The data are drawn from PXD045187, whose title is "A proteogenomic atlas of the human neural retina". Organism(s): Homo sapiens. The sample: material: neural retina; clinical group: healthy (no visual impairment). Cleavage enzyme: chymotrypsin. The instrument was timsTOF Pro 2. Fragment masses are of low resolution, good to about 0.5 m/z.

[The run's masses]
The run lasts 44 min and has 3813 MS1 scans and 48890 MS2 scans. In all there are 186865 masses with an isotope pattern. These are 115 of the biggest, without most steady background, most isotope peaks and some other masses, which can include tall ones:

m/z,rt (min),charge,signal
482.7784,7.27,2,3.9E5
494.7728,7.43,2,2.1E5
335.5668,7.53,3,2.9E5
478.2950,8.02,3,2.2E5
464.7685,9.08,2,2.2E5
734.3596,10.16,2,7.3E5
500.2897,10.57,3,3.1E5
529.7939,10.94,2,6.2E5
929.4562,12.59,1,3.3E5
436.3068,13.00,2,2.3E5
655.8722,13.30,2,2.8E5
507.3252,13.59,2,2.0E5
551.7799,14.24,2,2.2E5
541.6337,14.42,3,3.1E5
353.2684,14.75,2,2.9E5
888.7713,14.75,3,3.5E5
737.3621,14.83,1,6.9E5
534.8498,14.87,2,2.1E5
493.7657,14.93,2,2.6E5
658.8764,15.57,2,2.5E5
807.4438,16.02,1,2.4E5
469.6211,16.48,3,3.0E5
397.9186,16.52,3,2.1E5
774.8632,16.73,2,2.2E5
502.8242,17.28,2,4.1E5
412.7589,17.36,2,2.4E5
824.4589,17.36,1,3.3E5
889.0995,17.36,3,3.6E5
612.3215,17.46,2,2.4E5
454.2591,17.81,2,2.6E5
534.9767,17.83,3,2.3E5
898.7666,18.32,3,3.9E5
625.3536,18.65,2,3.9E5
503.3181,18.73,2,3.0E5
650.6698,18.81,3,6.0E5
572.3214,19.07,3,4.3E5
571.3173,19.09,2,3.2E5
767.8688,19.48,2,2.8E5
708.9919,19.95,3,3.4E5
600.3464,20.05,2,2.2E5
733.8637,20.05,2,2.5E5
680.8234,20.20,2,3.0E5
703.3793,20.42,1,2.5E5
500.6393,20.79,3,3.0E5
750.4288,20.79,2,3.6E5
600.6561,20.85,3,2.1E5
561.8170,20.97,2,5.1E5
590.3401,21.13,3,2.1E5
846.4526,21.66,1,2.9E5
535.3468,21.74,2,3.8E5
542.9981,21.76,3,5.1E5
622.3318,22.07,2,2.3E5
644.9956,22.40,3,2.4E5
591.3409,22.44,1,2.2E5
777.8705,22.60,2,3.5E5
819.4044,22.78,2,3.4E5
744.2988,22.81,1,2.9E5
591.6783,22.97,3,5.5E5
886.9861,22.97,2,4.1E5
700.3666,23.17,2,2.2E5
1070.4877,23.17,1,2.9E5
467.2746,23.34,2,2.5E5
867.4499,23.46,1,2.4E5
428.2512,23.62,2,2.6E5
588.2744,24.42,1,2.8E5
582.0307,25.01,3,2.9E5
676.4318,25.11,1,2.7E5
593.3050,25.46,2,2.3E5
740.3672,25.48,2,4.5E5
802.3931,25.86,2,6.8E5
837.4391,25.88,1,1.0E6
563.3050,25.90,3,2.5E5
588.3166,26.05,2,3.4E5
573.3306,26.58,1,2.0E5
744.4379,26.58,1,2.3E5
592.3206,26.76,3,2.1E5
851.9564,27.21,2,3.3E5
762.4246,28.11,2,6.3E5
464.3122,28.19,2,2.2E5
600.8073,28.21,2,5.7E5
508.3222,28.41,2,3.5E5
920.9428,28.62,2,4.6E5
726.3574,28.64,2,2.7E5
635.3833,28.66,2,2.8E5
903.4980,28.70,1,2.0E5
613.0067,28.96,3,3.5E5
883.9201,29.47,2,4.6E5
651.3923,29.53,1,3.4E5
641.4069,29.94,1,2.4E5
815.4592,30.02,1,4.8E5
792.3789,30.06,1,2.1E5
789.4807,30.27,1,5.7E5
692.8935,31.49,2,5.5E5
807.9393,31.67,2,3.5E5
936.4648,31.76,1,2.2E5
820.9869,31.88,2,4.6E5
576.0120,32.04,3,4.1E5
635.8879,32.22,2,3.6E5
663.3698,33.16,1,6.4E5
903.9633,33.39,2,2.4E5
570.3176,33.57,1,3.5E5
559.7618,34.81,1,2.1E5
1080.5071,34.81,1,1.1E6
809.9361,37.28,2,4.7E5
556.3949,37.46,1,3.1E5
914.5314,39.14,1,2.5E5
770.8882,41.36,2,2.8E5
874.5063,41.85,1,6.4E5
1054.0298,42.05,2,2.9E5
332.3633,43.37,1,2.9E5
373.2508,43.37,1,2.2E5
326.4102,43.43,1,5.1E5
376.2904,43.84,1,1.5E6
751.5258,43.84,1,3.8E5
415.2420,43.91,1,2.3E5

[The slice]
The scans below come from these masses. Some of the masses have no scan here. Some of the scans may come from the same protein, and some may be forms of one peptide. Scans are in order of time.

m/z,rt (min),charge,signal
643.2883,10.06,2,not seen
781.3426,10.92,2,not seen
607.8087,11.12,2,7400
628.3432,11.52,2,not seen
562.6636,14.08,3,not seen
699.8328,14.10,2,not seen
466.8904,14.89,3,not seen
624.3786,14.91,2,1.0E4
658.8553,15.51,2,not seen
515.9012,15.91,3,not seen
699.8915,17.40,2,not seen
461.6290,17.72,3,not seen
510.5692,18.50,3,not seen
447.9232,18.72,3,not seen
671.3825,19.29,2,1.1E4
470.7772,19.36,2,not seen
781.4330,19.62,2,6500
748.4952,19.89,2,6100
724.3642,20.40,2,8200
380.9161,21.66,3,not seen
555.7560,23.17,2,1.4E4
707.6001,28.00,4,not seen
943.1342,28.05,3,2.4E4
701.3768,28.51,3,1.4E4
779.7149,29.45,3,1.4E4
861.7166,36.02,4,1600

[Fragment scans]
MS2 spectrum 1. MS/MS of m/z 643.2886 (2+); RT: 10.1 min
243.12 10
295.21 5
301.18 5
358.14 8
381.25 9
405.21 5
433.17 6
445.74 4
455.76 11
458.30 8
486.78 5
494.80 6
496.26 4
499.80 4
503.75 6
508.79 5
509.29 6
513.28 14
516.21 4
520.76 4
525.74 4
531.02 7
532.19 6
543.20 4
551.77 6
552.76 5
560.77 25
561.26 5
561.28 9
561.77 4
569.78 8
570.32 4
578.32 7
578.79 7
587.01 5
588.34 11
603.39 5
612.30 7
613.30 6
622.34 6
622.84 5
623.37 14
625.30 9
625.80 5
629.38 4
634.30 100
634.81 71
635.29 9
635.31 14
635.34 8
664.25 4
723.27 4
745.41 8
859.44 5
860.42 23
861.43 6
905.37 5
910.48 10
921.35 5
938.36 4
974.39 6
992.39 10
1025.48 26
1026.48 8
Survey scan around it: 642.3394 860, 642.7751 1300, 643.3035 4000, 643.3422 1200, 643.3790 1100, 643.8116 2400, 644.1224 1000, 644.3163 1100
Best match: EMDGTENKSKF
Probability: 99%
From: Alpha-enolase (ENO1, P06733)
Fragment ions:
- 243.12: b2-18
- 358.14: b3-18
- 381.25: y3
- 405.21: a4
- 433.17: b4
- 455.76: y8^2+
- 509.29: y4
- 513.28: y9^2+
- 516.21: b5-18
- 560.77: b10^2+
- 578.79: y10^2+
- 623.37: y5
- 634.30: precursor-18^2+
- 905.37: b8
- 910.48: y8
- 974.39: b9-18
- 992.39: b9
- 1025.48: y9
- 1026.48: y9 M+1

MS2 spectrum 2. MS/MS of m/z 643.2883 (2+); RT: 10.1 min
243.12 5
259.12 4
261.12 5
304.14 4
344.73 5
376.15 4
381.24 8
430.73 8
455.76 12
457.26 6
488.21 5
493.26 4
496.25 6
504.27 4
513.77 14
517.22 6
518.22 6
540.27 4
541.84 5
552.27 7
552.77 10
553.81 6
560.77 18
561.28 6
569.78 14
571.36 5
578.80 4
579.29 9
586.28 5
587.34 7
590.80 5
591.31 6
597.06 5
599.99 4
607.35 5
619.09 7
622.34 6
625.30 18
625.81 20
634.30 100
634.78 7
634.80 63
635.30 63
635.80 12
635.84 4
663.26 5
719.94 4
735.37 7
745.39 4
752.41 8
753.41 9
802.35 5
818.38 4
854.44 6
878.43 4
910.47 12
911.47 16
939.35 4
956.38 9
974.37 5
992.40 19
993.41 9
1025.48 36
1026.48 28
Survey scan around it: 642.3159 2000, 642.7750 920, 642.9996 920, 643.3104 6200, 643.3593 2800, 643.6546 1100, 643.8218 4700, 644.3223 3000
The same precursor as scan 1 and at about the same time. Shared peaks include scan 1's b9, b10^2+, y3, y8, y8^2+, y9 and y10^2+.
Best match: EMDGTENKSKF
Probability: 99%
From: Alpha-enolase (ENO1, P06733)
Fragment ions:
- 243.12: b2-18
- 261.12: b2
- 376.15: b3
- 381.24: y3
- 455.76: y8^2+
- 560.77: b10^2+
- 569.78: y10-18^2+
- 578.80: y10^2+
- 634.30: precursor-18^2+
- 663.26: b6
- 735.37: y6-17
- 752.41: y6
- 910.47: y8
- 974.37: b9-18
- 992.40: b9
- 993.41: b9 M+1
- 1025.48: y9
- 1026.48: y9 M+1

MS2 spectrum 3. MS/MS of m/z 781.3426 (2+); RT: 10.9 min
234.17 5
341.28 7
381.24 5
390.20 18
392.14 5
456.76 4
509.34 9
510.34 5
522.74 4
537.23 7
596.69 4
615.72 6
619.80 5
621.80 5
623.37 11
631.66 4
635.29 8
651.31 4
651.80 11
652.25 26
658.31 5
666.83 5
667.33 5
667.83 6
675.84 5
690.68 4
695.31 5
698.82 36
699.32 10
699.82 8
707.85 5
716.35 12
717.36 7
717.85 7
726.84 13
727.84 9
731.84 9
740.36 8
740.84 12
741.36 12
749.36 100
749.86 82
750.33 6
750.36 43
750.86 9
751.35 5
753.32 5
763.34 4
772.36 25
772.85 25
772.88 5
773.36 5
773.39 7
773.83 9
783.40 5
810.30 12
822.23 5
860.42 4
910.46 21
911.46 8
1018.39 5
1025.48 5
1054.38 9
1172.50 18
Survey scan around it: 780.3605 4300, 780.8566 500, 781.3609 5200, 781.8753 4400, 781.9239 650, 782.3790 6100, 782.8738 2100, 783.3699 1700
Compared with scan 1, the neutral mass is about 276.11 Da heavier. Recurring here: that scan's y3, y4, y5, y8 and y9. Shifted by that mass, divided by the ion's charge: scan 1's y9^2+ to 651.31 (y11^2+ here).
Best match: M(+15.99)IEM(+15.99)DGTENKSKF
Probability: 99%
From: Alpha-enolase (ENO1, P06733)
Fragment ions:
- 381.24: y3
- 390.20: b3
- 509.34: y4
- 537.23: b4
- 623.37: y5
- 651.31: y11^2+
- 652.25: b5
- 698.82: b12^2+ or y12-18^2+
- 707.85: y12^2+
- 772.36: precursor-18^2+
- 810.30: b7
- 910.46: y8
- 911.46: y8 M+1
- 1025.48: y9
- 1172.50: y10

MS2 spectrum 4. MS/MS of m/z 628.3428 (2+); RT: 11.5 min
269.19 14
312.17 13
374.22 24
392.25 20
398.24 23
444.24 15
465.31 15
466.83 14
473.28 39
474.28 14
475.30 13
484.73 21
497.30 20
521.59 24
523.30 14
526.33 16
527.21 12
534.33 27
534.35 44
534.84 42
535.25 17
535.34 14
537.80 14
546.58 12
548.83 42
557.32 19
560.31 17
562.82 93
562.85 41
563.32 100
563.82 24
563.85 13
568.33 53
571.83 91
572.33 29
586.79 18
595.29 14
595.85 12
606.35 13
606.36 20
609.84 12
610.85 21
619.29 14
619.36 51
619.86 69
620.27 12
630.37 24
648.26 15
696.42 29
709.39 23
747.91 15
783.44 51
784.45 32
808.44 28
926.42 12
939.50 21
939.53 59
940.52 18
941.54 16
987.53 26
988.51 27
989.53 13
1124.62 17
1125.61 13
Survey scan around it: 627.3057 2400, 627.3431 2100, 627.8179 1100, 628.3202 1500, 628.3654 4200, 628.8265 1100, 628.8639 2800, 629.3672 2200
Best match: MGKGVSKAVEHI
Probability: 99%
From: Alpha-enolase (ENO1, P06733)
Fragment ions:
- 269.19: y2
- 374.22: b4
- 392.25: y7^2+
- 398.24: y3
- 473.28: b5
- 474.28: b5 M+1
- 497.30: y4
- 534.35: y10^2+
- 560.31: b6
- 562.82: y11^2+ or b11^2+
- 568.33: y5
- 619.36: precursor-18^2+
- 696.42: y6
- 783.44: y7
- 784.45: y7 M+1
- 939.53: y9
- 940.52: y9 M+1
- 987.53: b10
- 1124.62: y11 or b11

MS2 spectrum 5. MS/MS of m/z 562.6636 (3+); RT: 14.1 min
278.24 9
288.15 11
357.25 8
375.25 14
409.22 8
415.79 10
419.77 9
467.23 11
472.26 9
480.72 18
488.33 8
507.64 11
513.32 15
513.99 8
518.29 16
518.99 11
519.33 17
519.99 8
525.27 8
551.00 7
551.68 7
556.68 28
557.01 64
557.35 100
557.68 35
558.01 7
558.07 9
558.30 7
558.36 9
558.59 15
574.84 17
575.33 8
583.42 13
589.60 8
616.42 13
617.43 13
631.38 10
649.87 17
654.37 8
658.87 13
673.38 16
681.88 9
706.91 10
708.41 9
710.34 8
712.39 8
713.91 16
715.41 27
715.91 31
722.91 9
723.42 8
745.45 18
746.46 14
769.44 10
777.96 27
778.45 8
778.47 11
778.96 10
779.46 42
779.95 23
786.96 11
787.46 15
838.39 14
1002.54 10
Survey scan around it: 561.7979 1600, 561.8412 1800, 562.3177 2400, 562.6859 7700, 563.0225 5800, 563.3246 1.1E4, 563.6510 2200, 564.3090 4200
Best match: KKLNVTEQEKIDKL
Probability: 99%
From: Alpha-enolase (ENO1, P06733)
Fragment ions:
- 357.25: y3-18
- 375.25: y3
- 488.33: y4
- 557.01: precursor-18^3+
- 583.42: b5
- 616.42: y5
- 658.87: y11^2+
- 713.91: b12^2+
- 715.41: y12^2+
- 745.45: y6
- 777.96: b13^2+
- 779.46: y13^2+
- 1002.54: y8

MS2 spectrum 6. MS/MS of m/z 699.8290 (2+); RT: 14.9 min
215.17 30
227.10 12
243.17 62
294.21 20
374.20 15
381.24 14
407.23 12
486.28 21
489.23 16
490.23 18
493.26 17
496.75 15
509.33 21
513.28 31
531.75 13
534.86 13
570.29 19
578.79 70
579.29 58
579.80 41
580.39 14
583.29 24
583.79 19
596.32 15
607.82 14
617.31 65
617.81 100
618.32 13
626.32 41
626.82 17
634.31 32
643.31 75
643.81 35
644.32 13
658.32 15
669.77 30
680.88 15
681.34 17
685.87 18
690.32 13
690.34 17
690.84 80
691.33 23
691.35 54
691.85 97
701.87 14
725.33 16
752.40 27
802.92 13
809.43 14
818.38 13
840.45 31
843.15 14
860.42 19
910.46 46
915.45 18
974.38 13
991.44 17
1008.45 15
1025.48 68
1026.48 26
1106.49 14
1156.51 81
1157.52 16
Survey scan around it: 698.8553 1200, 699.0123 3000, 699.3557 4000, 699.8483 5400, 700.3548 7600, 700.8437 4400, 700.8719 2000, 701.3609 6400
Compared with scan 1, the neutral mass is about 113.08 Da heavier. The peaks in common include scan 1's y3, y4, y8, y9, y9^2+ and y10^2+. Moved by the same mass, divided by the ion's charge: scan 1's b10^2+ to 617.31 (b11^2+ here).
Best match: IEMDGTENKSKF
Probability: 99%
From: Alpha-enolase (ENO1, P06733)
Fragment ions:
- 215.17: a2
- 243.17: b2
- 294.21: y2
- 374.20: b3
- 381.24: y3
- 489.23: b4
- 509.33: y4
- 513.28: y9^2+
- 578.79: y10^2+
- 617.31: b11^2+
- 643.31: y11^2+
- 690.84: precursor-18^2+
- 752.40: y6
- 910.46: y8
- 1008.45: y9-17
- 1025.48: y9
- 1026.48: y9 M+1
- 1156.51: y10
- 1157.52: y10 M+1

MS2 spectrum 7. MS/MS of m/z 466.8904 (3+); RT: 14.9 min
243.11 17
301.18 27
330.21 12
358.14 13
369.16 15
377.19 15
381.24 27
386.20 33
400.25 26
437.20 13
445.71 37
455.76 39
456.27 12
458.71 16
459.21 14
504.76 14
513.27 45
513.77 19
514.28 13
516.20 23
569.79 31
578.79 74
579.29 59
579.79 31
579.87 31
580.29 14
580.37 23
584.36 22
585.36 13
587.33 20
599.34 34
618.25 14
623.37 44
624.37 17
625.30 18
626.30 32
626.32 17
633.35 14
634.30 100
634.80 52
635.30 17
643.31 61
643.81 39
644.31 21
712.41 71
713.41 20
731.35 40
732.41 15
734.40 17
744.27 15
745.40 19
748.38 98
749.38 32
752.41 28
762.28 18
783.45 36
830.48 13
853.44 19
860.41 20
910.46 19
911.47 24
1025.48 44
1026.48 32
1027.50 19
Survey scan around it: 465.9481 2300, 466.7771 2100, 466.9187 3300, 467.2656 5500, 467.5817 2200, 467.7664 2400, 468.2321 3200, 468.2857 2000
The same neutral mass as scan 6, at another charge and at about the same time. Recurring here: that scan's b2, y3, y6, y8, y9, y9^2+, y10^2+ and y11^2+.
Best match: IEMDGTENKSKF
Probability: 99%
From: Alpha-enolase (ENO1, P06733)
Fragment ions:
- 243.11: b2
- 377.19: y6^2+
- 381.24: y3
- 386.20: y10^3+
- 445.71: b8^2+
- 455.76: y8^2+
- 513.27: y9^2+
- 578.79: y10^2+
- 623.37: y5
- 624.37: y5 M+1
- 643.31: y11^2+
- 752.41: y6
- 853.44: y7
- 910.46: y8
- 1025.48: y9
- 1026.48: y9 M+1

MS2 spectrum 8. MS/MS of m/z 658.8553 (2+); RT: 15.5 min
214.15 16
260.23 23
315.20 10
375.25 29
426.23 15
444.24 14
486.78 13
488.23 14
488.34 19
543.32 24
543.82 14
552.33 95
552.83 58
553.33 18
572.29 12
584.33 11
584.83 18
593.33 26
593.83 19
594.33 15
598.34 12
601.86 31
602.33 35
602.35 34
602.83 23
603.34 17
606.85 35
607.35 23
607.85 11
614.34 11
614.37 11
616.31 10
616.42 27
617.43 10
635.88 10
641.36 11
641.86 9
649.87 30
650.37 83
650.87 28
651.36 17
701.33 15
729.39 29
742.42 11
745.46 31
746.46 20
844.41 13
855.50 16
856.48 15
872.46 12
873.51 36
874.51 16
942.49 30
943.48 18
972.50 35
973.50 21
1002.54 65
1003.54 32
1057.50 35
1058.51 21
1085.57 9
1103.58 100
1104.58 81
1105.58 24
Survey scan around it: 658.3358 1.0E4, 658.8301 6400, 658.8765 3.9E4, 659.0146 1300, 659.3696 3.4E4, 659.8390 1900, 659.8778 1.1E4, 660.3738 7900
Against scan 5, the neutral mass is about 369.27 Da lighter. The peaks in common include scan 5's y3, y4, y5, y6 and y8. Shifted by that mass: scan 5's b5 to 214.15 (b2 here).
Best match: NVTEQEKIDKL
Probability: 99%
From: Alpha-enolase (ENO1, P06733)
Fragment ions:
- 214.15: b2
- 260.23: y2
- 315.20: b3
- 375.25: y3
- 426.23: b4-18
- 444.24: b4
- 488.34: y4
- 552.33: y9^2+
- 572.29: b5
- 598.34: y5-18
- 602.33: y10^2+
- 616.42: y5
- 617.43: y5 M+1
- 649.87: precursor-18^2+
- 701.33: b6
- 745.46: y6
- 855.50: y7-18
- 873.51: y7
- 874.51: y7 M+1
- 942.49: b8
- 943.48: b8 M+1
- 1002.54: y8
- 1003.54: y8 M+1
- 1057.50: b9
- 1058.51: b9 M+1
- 1085.57: y9-18
- 1103.58: y9
- 1104.58: y9 M+1

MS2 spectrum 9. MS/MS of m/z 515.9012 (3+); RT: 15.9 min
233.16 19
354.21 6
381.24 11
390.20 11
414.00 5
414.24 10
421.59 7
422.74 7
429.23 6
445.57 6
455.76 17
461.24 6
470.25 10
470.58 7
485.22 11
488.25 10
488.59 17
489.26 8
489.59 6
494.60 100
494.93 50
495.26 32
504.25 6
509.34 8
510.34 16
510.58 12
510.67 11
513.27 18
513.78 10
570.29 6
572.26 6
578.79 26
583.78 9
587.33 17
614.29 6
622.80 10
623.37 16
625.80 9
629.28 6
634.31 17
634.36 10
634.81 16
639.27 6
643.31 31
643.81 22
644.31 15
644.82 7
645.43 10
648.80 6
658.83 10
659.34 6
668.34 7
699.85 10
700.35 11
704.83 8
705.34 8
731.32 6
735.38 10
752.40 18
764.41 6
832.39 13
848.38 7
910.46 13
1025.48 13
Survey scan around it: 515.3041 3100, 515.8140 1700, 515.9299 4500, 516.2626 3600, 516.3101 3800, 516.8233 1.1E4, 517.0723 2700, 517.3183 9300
Relative to scan 3, the neutral mass is about 15.99 Da lighter. Recurring here: scan 3's b3, y3, y4, y5, y8 and y9. Shifted by that mass, divided by the ion's charge: that scan's y11^2+ to 643.31, y12^2+ to 699.85.
Best match: M(+15.99)IEMDGTENKSKF
Probability: 99%
From: Alpha-enolase (ENO1, P06733)
Fragment ions:
- 233.16: a2
- 381.24: y3
- 390.20: b3
- 455.76: y8^2+
- 509.34: y4
- 513.27: y9^2+
- 578.79: y10^2+
- 623.37: y5
- 634.31: y11-18^2+
- 643.31: y11^2+
- 699.85: y12^2+
- 735.38: y6-17
- 752.40: y6
- 910.46: y8
- 1025.48: y9

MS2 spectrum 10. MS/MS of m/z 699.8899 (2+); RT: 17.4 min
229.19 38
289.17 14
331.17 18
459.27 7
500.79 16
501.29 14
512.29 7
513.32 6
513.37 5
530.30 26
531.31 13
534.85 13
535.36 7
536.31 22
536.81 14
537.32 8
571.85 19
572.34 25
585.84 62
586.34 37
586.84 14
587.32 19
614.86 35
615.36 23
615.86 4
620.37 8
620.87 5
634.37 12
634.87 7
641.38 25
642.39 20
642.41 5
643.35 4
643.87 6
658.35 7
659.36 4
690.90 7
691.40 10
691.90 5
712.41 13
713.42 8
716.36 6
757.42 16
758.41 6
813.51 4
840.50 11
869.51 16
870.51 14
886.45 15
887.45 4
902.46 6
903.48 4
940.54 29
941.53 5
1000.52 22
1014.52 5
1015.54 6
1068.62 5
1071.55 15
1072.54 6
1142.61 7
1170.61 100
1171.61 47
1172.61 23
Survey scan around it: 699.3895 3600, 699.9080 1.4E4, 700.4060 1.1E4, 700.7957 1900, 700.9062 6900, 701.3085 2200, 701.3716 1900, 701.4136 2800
Best match: AVC(+57.02)KAGAVEKGVPL
Probability: 99%
From: Alpha-enolase (ENO1, P06733)
Fragment ions:
- 229.19: y2
- 331.17: b3
- 459.27: b4
- 512.29: b5-18
- 530.30: b5
- 534.85: y11^2+
- 536.31: b11^2+
- 585.84: b12^2+
- 587.32: b6
- 614.86: y12^2+
- 634.37: b13^2+
- 641.38: b7-17
- 642.39: y6
- 658.35: b7
- 690.90: precursor-18^2+
- 757.42: b8
- 758.41: b8 M+1
- 869.51: y9
- 886.45: b9
- 887.45: b9 M+1
- 940.54: y10
- 941.53: y10 M+1
- 1014.52: b10
- 1068.62: y11
- 1071.55: b11
- 1072.54: b11 M+1
- 1142.61: a12
- 1170.61: b12
- 1171.61: b12 M+1

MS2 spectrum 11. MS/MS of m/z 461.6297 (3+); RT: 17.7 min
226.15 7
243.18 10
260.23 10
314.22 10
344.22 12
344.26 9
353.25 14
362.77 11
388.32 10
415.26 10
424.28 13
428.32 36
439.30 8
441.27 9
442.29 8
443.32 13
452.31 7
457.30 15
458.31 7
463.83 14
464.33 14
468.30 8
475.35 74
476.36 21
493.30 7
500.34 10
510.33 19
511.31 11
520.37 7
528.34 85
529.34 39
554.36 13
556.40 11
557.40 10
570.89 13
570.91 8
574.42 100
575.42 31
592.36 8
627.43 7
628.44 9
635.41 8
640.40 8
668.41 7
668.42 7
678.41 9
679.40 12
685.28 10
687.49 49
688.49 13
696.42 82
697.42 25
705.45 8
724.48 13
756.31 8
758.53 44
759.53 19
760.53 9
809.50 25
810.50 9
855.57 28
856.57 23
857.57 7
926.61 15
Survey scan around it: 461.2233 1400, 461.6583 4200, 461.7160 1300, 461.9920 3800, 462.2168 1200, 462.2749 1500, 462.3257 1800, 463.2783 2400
Best match: NKTIAPALVSKKL
Probability: 99%
From: Alpha-enolase (ENO1, P06733)
Fragment ions:
- 226.15: b2-17
- 243.18: b2
- 260.23: y2
- 344.22: b3 or y6^2+
- 388.32: y3
- 428.32: y8^2+
- 439.30: b4-18
- 457.30: b4
- 463.83: y9^2+
- 475.35: y4
- 476.36: y4 M+1
- 500.34: a5
- 510.33: b5-18
- 520.37: y10^2+
- 528.34: b5
- 529.34: b5 M+1
- 556.40: y5-18
- 570.89: y11^2+
- 574.42: y5
- 575.42: y5 M+1
- 635.41: y12^2+
- 678.41: b7-18
- 687.49: y6
- 688.49: y6 M+1
- 696.42: b7
- 697.42: b7 M+1
- 758.53: y7
- 759.53: y7 M+1
- 809.50: b8
- 810.50: b8 M+1
- 855.57: y8
- 926.61: y9

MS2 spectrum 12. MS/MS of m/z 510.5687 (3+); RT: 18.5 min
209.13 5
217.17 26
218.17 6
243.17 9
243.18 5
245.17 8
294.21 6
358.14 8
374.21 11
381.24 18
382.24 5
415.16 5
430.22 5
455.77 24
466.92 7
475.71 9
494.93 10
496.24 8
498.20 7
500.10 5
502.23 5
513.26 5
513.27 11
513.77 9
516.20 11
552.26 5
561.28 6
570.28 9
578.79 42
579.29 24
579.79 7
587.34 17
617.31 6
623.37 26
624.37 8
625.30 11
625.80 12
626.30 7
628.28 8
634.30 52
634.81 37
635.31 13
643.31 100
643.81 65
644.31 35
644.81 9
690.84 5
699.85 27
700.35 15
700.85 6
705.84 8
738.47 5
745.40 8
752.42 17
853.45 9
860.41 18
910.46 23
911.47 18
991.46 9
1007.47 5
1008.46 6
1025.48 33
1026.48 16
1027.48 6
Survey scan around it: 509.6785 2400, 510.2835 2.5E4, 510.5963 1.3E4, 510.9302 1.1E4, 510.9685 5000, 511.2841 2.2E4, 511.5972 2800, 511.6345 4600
Relative to scan 9, the neutral mass is about 16.00 Da lighter. Recurring here: scan 9's y5, y6, y8, y9, y9^2+, y10^2+, y11^2+ and y12^2+. Moved by the same mass: scan 9's b3 to 374.21.
Best match: MIEMDGTENKSKF
Probability: 99%
From: Alpha-enolase (ENO1, P06733)
Fragment ions:
- 217.17: a2
- 245.17: b2
- 294.21: y2
- 374.21: b3
- 381.24: y3
- 382.24: y3 M+1
- 455.77: y8^2+ or b12^3+
- 502.23: b9-18^2+
- 513.27: y9^2+
- 578.79: y10^2+
- 623.37: y5
- 624.37: y5 M+1
- 634.30: y11-18^2+
- 643.31: y11^2+
- 690.84: y12-18^2+
- 699.85: y12^2+
- 752.42: y6
- 853.45: y7
- 910.46: y8
- 1007.47: y9-18
- 1008.46: y9-17
- 1025.48: y9
- 1026.48: y9 M+1

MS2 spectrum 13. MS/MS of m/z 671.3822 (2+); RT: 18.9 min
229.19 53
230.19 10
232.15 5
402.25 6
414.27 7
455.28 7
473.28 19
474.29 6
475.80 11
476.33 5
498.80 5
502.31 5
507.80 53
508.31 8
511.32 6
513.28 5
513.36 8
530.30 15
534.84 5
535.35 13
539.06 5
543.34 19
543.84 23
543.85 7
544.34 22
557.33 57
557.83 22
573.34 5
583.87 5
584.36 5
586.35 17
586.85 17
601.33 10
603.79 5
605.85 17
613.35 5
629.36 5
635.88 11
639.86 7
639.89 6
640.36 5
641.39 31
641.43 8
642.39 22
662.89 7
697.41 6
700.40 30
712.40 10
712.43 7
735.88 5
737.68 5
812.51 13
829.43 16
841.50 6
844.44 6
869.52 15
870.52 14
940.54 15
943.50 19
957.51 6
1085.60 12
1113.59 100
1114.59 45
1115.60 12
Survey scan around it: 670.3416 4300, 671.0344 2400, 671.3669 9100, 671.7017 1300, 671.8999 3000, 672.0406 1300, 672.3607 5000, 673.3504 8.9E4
Compared with scan 10, this peptide measures about 57.02 Da lighter. Recurring here: that scan's y2, y6, y9, y10 and y11^2+. Moved by the same mass: that scan's b4 to 402.25, b5 to 473.28, b6 to 530.30, b7 to 601.33, b8 to 700.40.
Best match: AVCKAGAVEKGVPL
Probability: 99%
From: Alpha-enolase (ENO1, P06733)
Fragment ions:
- 229.19: y2
- 402.25: b4
- 455.28: b5-18
- 473.28: b5
- 474.29: b5 M+1
- 502.31: a6
- 507.80: b11^2+
- 513.36: y5
- 530.30: b6
- 534.84: y11^2+
- 557.33: b12^2+
- 573.34: a7
- 584.36: b7-17
- 586.35: y12^2+
- 601.33: b7
- 605.85: b13^2+
- 635.88: y13^2+
- 642.39: y6
- 700.40: b8
- 812.51: y8
- 829.43: b9
- 869.52: y9
- 940.54: y10
- 957.51: b10
- 1085.60: a12
- 1113.59: b12
- 1114.59: b12 M+1

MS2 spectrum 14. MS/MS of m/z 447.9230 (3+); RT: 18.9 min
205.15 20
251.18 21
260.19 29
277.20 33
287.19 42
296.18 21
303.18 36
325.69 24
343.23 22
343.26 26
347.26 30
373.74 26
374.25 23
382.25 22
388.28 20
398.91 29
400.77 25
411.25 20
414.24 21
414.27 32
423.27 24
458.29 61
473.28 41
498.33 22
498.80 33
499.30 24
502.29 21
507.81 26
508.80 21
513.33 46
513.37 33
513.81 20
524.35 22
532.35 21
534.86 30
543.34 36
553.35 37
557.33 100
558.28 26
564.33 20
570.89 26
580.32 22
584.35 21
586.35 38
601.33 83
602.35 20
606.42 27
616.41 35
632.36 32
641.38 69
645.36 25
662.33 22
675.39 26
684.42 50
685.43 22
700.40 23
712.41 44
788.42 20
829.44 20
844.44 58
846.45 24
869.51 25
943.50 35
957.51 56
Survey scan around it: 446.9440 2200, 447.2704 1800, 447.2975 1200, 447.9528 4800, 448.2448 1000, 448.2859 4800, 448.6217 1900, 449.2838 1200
The same neutral mass as scan 13, in a different charge state and at about the same time. Recurring here: that scan's b9, b10, b11^2+, b12^2+, y5, y9, y11^2+ and y12^2+.
Best match: AVCKAGAVEKGVPL
Probability: 99%
From: Alpha-enolase (ENO1, P06733)
Fragment ions:
- 374.25: a4
- 473.28: b5
- 502.29: a6
- 507.81: b11^2+
- 513.33: y5
- 534.86: y11^2+
- 557.33: b12^2+
- 586.35: y12^2+
- 601.33: b7
- 602.35: b7 M+1
- 700.40: b8
- 829.44: b9
- 869.51: y9
- 957.51: b10

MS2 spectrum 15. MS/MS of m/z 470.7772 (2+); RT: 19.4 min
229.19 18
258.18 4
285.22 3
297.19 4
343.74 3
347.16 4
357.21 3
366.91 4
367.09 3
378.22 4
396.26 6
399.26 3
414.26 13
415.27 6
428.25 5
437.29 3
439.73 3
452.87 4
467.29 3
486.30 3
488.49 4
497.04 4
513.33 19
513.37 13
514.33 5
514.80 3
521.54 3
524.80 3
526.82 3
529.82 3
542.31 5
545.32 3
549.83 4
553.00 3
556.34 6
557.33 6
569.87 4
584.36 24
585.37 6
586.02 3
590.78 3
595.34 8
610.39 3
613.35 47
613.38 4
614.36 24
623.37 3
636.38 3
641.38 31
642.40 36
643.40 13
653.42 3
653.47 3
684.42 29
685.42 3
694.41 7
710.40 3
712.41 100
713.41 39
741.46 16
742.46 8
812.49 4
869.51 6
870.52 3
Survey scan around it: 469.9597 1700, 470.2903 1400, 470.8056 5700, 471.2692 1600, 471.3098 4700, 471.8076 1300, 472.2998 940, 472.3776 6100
Against scan 14, the neutral mass is about 401.21 Da lighter. Recurring here: scan 14's y5 and y9. Shifted by that mass: scan 14's b9 to 428.25 (b5 here), b10 to 556.34 (b6 here).
Best match: AGAVEKGVPL
Probability: 99%
From: Alpha-enolase (ENO1, P06733)
Fragment ions:
- 229.19: y2
- 428.25: b5
- 513.33: y5
- 556.34: b6
- 595.34: b7-18
- 613.35: b7
- 642.40: y6
- 643.40: y6 M+1
- 684.42: a8
- 694.41: b8-18
- 712.41: b8
- 713.41: b8 M+1
- 741.46: y7
- 742.46: y7 M+1
- 812.49: y8
- 869.51: y9
- 870.52: y9 M+1

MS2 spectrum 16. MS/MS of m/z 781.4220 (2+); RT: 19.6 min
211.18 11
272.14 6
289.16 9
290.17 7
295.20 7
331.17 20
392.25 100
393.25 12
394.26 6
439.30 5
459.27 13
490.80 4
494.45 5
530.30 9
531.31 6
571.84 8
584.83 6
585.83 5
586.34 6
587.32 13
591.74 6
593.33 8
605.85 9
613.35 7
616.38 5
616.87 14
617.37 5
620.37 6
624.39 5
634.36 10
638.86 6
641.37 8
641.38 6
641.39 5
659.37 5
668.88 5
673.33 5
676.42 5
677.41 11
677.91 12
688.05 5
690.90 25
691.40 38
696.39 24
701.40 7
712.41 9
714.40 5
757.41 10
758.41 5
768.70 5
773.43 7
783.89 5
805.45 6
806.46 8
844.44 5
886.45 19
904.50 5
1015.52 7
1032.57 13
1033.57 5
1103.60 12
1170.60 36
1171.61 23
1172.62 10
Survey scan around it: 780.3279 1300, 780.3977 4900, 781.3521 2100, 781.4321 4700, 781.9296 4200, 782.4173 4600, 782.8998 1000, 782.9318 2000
Compared with scan 10, this peptide measures about 163.06 Da heavier. The peaks in common include scan 10's b3, b4, b5, b6, b8, b9, b12 and b13^2+. Shifted by that mass, divided by the ion's charge: that scan's y2 to 392.25 (y3 here), y6 to 805.45 (y7 here), y9 to 1032.57 (y10 here), y10 to 1103.60 (y11 here), y11^2+ to 616.38 (y12^2+ here).
Best match: AVC(+57.02)KAGAVEKGVPLY
Probability: 99%
From: Alpha-enolase (ENO1, P06733)
Fragment ions:
- 295.20: y2
- 331.17: b3
- 392.25: y3
- 393.25: y3 M+1
- 459.27: b4
- 530.30: b5
- 587.32: b6
- 616.38: y12^2+
- 634.36: b13^2+
- 641.37: b7-17
- 659.37: y6-17
- 676.42: y6
- 690.90: b14^2+
- 696.39: y13^2+
- 757.41: b8
- 758.41: b8 M+1
- 805.45: y7
- 886.45: b9
- 904.50: y8
- 1015.52: y10-17
- 1032.57: y10
- 1033.57: y10 M+1
- 1103.60: y11
- 1170.60: b12
- 1171.61: b12 M+1

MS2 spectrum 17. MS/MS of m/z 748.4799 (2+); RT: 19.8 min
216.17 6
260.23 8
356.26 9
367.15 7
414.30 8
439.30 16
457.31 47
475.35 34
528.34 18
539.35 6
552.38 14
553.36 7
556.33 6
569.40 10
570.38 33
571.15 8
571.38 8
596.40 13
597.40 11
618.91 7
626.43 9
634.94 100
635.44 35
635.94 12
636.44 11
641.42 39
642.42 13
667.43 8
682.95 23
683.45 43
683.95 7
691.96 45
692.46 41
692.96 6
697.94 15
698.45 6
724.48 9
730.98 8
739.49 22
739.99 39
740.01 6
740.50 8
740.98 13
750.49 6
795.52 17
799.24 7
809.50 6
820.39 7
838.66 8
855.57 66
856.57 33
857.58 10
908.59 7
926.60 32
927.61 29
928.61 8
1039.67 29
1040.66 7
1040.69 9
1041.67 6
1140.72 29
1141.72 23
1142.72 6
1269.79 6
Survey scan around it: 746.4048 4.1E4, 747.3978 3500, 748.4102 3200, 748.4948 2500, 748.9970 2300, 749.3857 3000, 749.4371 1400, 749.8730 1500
Against scan 11, this peptide measures about 113.08 Da heavier. Shared peaks include that scan's y2, y4, y8, y9 and y12^2+. Shifted by that mass: scan 11's b2 to 356.26 (b3 here), b4 to 570.38 (b5 here), b5 to 641.42 (b6 here), b7 to 809.50 (b8 here).
Best match: INKTIAPALVSKKL
Probability: 99%
From: Alpha-enolase (ENO1, P06733)
Fragment ions:
- 260.23: y2
- 356.26: b3
- 439.30: b4-18
- 457.31: b4
- 475.35: y4
- 552.38: b5-18
- 556.33: y5-18
- 570.38: b5
- 618.91: b12^2+
- 634.94: y12^2+
- 641.42: b6
- 642.42: b6 M+1
- 682.95: b13^2+ or y13-18^2+
- 691.96: y13^2+
- 739.49: precursor-18^2+
- 809.50: b8
- 838.66: y8-17
- 855.57: y8
- 856.57: y8 M+1
- 908.59: y9-18
- 926.60: y9
- 1039.67: y10
- 1040.66: y10 M+1
- 1140.72: y11
- 1141.72: y11 M+1

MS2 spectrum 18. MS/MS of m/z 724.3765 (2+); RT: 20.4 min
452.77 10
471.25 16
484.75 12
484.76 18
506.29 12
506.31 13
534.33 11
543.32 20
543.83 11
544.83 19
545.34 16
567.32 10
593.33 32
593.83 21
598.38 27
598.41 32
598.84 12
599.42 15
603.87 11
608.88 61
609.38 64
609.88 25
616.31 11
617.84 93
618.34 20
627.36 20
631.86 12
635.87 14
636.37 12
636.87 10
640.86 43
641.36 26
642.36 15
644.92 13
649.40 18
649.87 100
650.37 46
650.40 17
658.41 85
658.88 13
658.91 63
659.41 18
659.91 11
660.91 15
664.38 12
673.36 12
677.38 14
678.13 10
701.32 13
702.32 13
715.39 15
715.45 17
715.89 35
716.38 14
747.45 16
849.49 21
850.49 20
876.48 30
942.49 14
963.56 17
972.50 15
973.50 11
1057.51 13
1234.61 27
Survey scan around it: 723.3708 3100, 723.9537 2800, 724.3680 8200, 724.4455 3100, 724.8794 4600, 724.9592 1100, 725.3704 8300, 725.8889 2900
Relative to scan 8, the neutral mass is about 131.04 Da heavier. The peaks in common include that scan's b6, b8 and b9. Moved by the same mass, divided by the ion's charge: scan 8's y3 to 506.31 (y4 here), y5 to 747.45 (y6 here), y6 to 876.48 (y7 here), y9 to 1234.61 (y10 here), y9^2+ to 617.84 (y10^2+ here).
Best match: NVTEQEKIDKLM
Probability: 99%
From: Alpha-enolase (ENO1, P06733)
Fragment ions:
- 506.31: y4
- 567.32: y9^2+
- 593.33: b10^2+
- 617.84: y10^2+
- 649.87: b11^2+
- 701.32: b6
- 715.45: precursor-18^2+
- 747.45: y6
- 876.48: y7
- 942.49: b8
- 1057.51: b9
- 1234.61: y10

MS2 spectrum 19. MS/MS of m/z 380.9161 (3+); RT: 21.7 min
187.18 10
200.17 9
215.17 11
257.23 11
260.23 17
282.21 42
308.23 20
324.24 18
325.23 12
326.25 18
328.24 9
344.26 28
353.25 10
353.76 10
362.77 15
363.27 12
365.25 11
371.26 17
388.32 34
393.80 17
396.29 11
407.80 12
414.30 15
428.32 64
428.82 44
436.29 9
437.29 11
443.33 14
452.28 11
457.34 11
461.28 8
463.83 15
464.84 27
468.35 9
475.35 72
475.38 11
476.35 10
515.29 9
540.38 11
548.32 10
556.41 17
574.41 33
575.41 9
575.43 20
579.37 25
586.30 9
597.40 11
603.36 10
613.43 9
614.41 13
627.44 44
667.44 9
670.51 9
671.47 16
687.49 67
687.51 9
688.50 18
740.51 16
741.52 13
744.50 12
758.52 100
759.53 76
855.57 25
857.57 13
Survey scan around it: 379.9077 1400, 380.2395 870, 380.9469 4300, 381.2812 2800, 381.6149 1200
Against scan 11, the neutral mass is about 242.14 Da lighter. Recurring here: that scan's y3, y4, y5, y6, y7, y8, y8^2+ and y9^2+. Moved by the same mass: scan 11's b4 to 215.17 (b2 here).
Best match: TIAPALVSKKL
Probability: 99%
From: Alpha-enolase (ENO1, P06733)
Fragment ions:
- 187.18: a2
- 215.17: b2
- 260.23: y2
- 344.26: y6^2+
- 365.25: b4-18
- 388.32: y3
- 428.32: y8^2+
- 436.29: b5-18
- 457.34: y4-18
- 463.83: y9^2+
- 475.35: y4
- 574.41: y5
- 575.41: y5 M+1
- 687.49: y6
- 758.52: y7
- 855.57: y8

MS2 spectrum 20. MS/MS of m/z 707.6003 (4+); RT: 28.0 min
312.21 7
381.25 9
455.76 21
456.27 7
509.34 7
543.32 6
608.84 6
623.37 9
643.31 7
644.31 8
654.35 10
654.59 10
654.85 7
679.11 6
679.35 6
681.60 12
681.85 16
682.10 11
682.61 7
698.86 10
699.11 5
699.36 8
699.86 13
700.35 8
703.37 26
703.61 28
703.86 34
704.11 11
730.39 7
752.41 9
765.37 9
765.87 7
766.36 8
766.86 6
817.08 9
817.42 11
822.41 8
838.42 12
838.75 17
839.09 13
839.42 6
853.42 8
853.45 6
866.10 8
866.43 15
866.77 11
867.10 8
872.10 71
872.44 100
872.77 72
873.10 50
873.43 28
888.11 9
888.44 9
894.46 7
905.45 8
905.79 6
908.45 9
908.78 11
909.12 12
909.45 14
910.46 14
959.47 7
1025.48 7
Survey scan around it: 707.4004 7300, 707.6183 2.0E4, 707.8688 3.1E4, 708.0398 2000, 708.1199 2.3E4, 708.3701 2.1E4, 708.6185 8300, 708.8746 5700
Compared with scan 12, the neutral mass is about 1297.69 Da heavier. The peaks in common include scan 12's y3, y5, y6, y7, y9, y11^2+ and y12^2+.
Best match: NVTEQEKIDKLMIEMDGTENKSKF
Probability: 99%
From: Alpha-enolase (ENO1, P06733)
Fragment ions:
- 312.21: y5^2+
- 381.25: y3
- 455.76: y8^2+
- 509.34: y4
- 623.37: y5
- 643.31: y11^2+
- 699.86: y12^2+
- 703.37: precursor-18^4+
- 752.41: y6
- 765.37: y13^2+
- 838.75: y21^3+
- 853.42: y7
- 872.44: y22^3+
- 888.44: b23^3+
- 959.47: b16^2+
- 1025.48: y9

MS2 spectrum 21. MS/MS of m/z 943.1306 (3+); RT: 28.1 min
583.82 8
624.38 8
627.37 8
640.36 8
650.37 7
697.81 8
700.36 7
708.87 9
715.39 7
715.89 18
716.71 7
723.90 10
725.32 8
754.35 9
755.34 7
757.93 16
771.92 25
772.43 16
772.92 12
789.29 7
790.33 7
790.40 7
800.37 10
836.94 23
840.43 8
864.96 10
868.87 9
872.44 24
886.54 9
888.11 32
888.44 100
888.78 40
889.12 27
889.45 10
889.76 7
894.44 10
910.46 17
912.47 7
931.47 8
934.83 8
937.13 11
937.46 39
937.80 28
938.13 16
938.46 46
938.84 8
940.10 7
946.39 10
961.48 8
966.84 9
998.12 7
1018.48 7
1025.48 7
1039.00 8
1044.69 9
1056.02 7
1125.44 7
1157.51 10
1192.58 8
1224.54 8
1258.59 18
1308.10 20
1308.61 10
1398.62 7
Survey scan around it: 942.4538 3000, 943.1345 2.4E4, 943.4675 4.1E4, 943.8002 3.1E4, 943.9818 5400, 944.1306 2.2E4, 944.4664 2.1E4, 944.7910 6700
Same neutral mass as scan 20, in a different charge state and at about the same time. Recurring here: scan 20's b23^3+, y9 and y22^3+.
Best match: NVTEQEKIDKLMIEMDGTENKSKF
Probability: 90%
From: Alpha-enolase (ENO1, P06733)
Fragment ions:
- 715.39: b12^2+
- 771.92: b13^2+
- 872.44: y22^3+
- 888.44: b23^3+
- 910.46: y8
- 937.46: precursor-18^3+
- 1025.48: y9
- 1039.00: b18^2+
- 1192.58: y20^2+
- 1224.54: b21^2+
- 1258.59: b22-18^2+
- 1308.10: y22^2+
- 1398.62: y12

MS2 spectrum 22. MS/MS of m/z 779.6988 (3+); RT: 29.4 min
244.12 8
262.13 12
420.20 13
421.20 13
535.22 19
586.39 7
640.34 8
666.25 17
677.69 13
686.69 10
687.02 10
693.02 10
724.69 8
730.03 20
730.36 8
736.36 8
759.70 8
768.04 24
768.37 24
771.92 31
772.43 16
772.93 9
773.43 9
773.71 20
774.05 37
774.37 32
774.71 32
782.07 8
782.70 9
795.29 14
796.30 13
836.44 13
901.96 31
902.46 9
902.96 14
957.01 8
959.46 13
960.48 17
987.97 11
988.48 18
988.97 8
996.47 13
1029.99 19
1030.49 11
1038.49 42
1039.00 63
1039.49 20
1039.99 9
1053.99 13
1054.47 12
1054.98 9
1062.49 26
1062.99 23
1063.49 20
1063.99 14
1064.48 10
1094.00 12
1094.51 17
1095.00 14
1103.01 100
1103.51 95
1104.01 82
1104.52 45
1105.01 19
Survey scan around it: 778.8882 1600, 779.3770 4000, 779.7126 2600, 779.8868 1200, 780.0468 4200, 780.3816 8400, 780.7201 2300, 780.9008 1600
Compared with scan 21, this peptide measures about 490.30 Da lighter. The peaks in common include that scan's b13^2+ and b18^2+. Shifted by that mass, divided by the ion's charge: that scan's y8 to 420.20 (y4 here), y9 to 535.22 (y5 here), y22^2+ to 1062.49 (y18^2+ here).
Best match: NVTEQEKIDKLMIEMDGTEN
Probability: 99%
From: Alpha-enolase (ENO1, P06733)
Fragment ions:
- 244.12: y2-18
- 262.13: y2
- 420.20: y4
- 535.22: y5
- 666.25: y6
- 771.92: b13^2+
- 774.05: precursor-18^3+
- 795.29: y7
- 836.44: b14^2+
- 901.96: b15^2+
- 959.46: b16^2+
- 988.48: b17^2+
- 1039.00: b18^2+
- 1062.49: y18^2+
- 1103.01: b19^2+

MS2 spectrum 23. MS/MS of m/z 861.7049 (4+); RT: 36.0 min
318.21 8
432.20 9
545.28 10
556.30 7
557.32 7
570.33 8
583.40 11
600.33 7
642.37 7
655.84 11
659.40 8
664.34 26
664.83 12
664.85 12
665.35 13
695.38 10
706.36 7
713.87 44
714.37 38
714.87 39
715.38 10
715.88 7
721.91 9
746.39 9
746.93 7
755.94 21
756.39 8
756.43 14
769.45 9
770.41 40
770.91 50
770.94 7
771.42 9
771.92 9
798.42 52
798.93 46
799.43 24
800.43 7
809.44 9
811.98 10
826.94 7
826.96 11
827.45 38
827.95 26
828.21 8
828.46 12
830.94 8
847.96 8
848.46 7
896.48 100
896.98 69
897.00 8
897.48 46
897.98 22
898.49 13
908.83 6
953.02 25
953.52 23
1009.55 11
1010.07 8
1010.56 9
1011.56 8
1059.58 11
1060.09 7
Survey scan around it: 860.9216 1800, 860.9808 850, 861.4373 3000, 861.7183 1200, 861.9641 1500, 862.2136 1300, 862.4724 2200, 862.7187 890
Best match: YRHIADLAGNSEVILPVPAFNVINGGSHAGNKL
Probability: 90%
From: Alpha-enolase (ENO1, P06733)
Fragment ions:
- 556.30: b10^2+
- 570.33: b4
- 664.34: b12^2+
- 713.87: b13^2+
- 756.43: b6
- 770.41: b14^2+
- 798.42: y16^2+
- 826.96: b15^2+
- 847.96: y17^2+
- 896.48: y18^2+
- 953.02: y19^2+
- 1059.58: y21^2+

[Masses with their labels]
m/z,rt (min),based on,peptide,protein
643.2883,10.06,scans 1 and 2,EMDGTENKSKF,ENO1
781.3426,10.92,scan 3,M(+15.99)IEM(+15.99)DGTENKSKF,ENO1
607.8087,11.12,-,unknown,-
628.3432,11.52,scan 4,MGKGVSKAVEHI,ENO1
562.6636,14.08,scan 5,KKLNVTEQEKIDKL,ENO1
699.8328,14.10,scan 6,IEMDGTENKSKF,ENO1
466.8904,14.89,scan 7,IEMDGTENKSKF,ENO1
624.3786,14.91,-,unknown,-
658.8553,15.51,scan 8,NVTEQEKIDKL,ENO1
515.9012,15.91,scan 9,M(+15.99)IEMDGTENKSKF,ENO1
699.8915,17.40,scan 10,AVC(+57.02)KAGAVEKGVPL,ENO1
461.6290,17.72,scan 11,NKTIAPALVSKKL,ENO1
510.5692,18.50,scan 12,MIEMDGTENKSKF,ENO1
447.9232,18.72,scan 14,AVCKAGAVEKGVPL,ENO1
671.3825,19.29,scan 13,AVCKAGAVEKGVPL,ENO1
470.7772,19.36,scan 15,AGAVEKGVPL,ENO1
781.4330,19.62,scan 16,AVC(+57.02)KAGAVEKGVPLY,ENO1
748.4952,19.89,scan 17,INKTIAPALVSKKL,ENO1
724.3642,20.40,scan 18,NVTEQEKIDKLM,ENO1
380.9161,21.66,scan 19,TIAPALVSKKL,ENO1
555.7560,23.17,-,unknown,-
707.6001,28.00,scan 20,NVTEQEKIDKLMIEMDGTENKSKF,ENO1
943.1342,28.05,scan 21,NVTEQEKIDKLMIEMDGTENKSKF,ENO1
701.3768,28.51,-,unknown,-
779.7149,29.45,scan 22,NVTEQEKIDKLMIEMDGTEN,ENO1
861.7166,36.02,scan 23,YRHIADLAGNSEVILPVPAFNVINGGSHAGNKL,ENO1

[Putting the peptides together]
- Scans 1, 2, 3, 4, 5, 6, 7, 8, 9, 10, 11, 12, 13, 14, 15, 16, 17, 18, 19, 20, 21, 22 and 23: 16 peptides of Alpha-enolase (ENO1, P06733). These scans cover residues 58-106 and 117-163 of its 434 residues.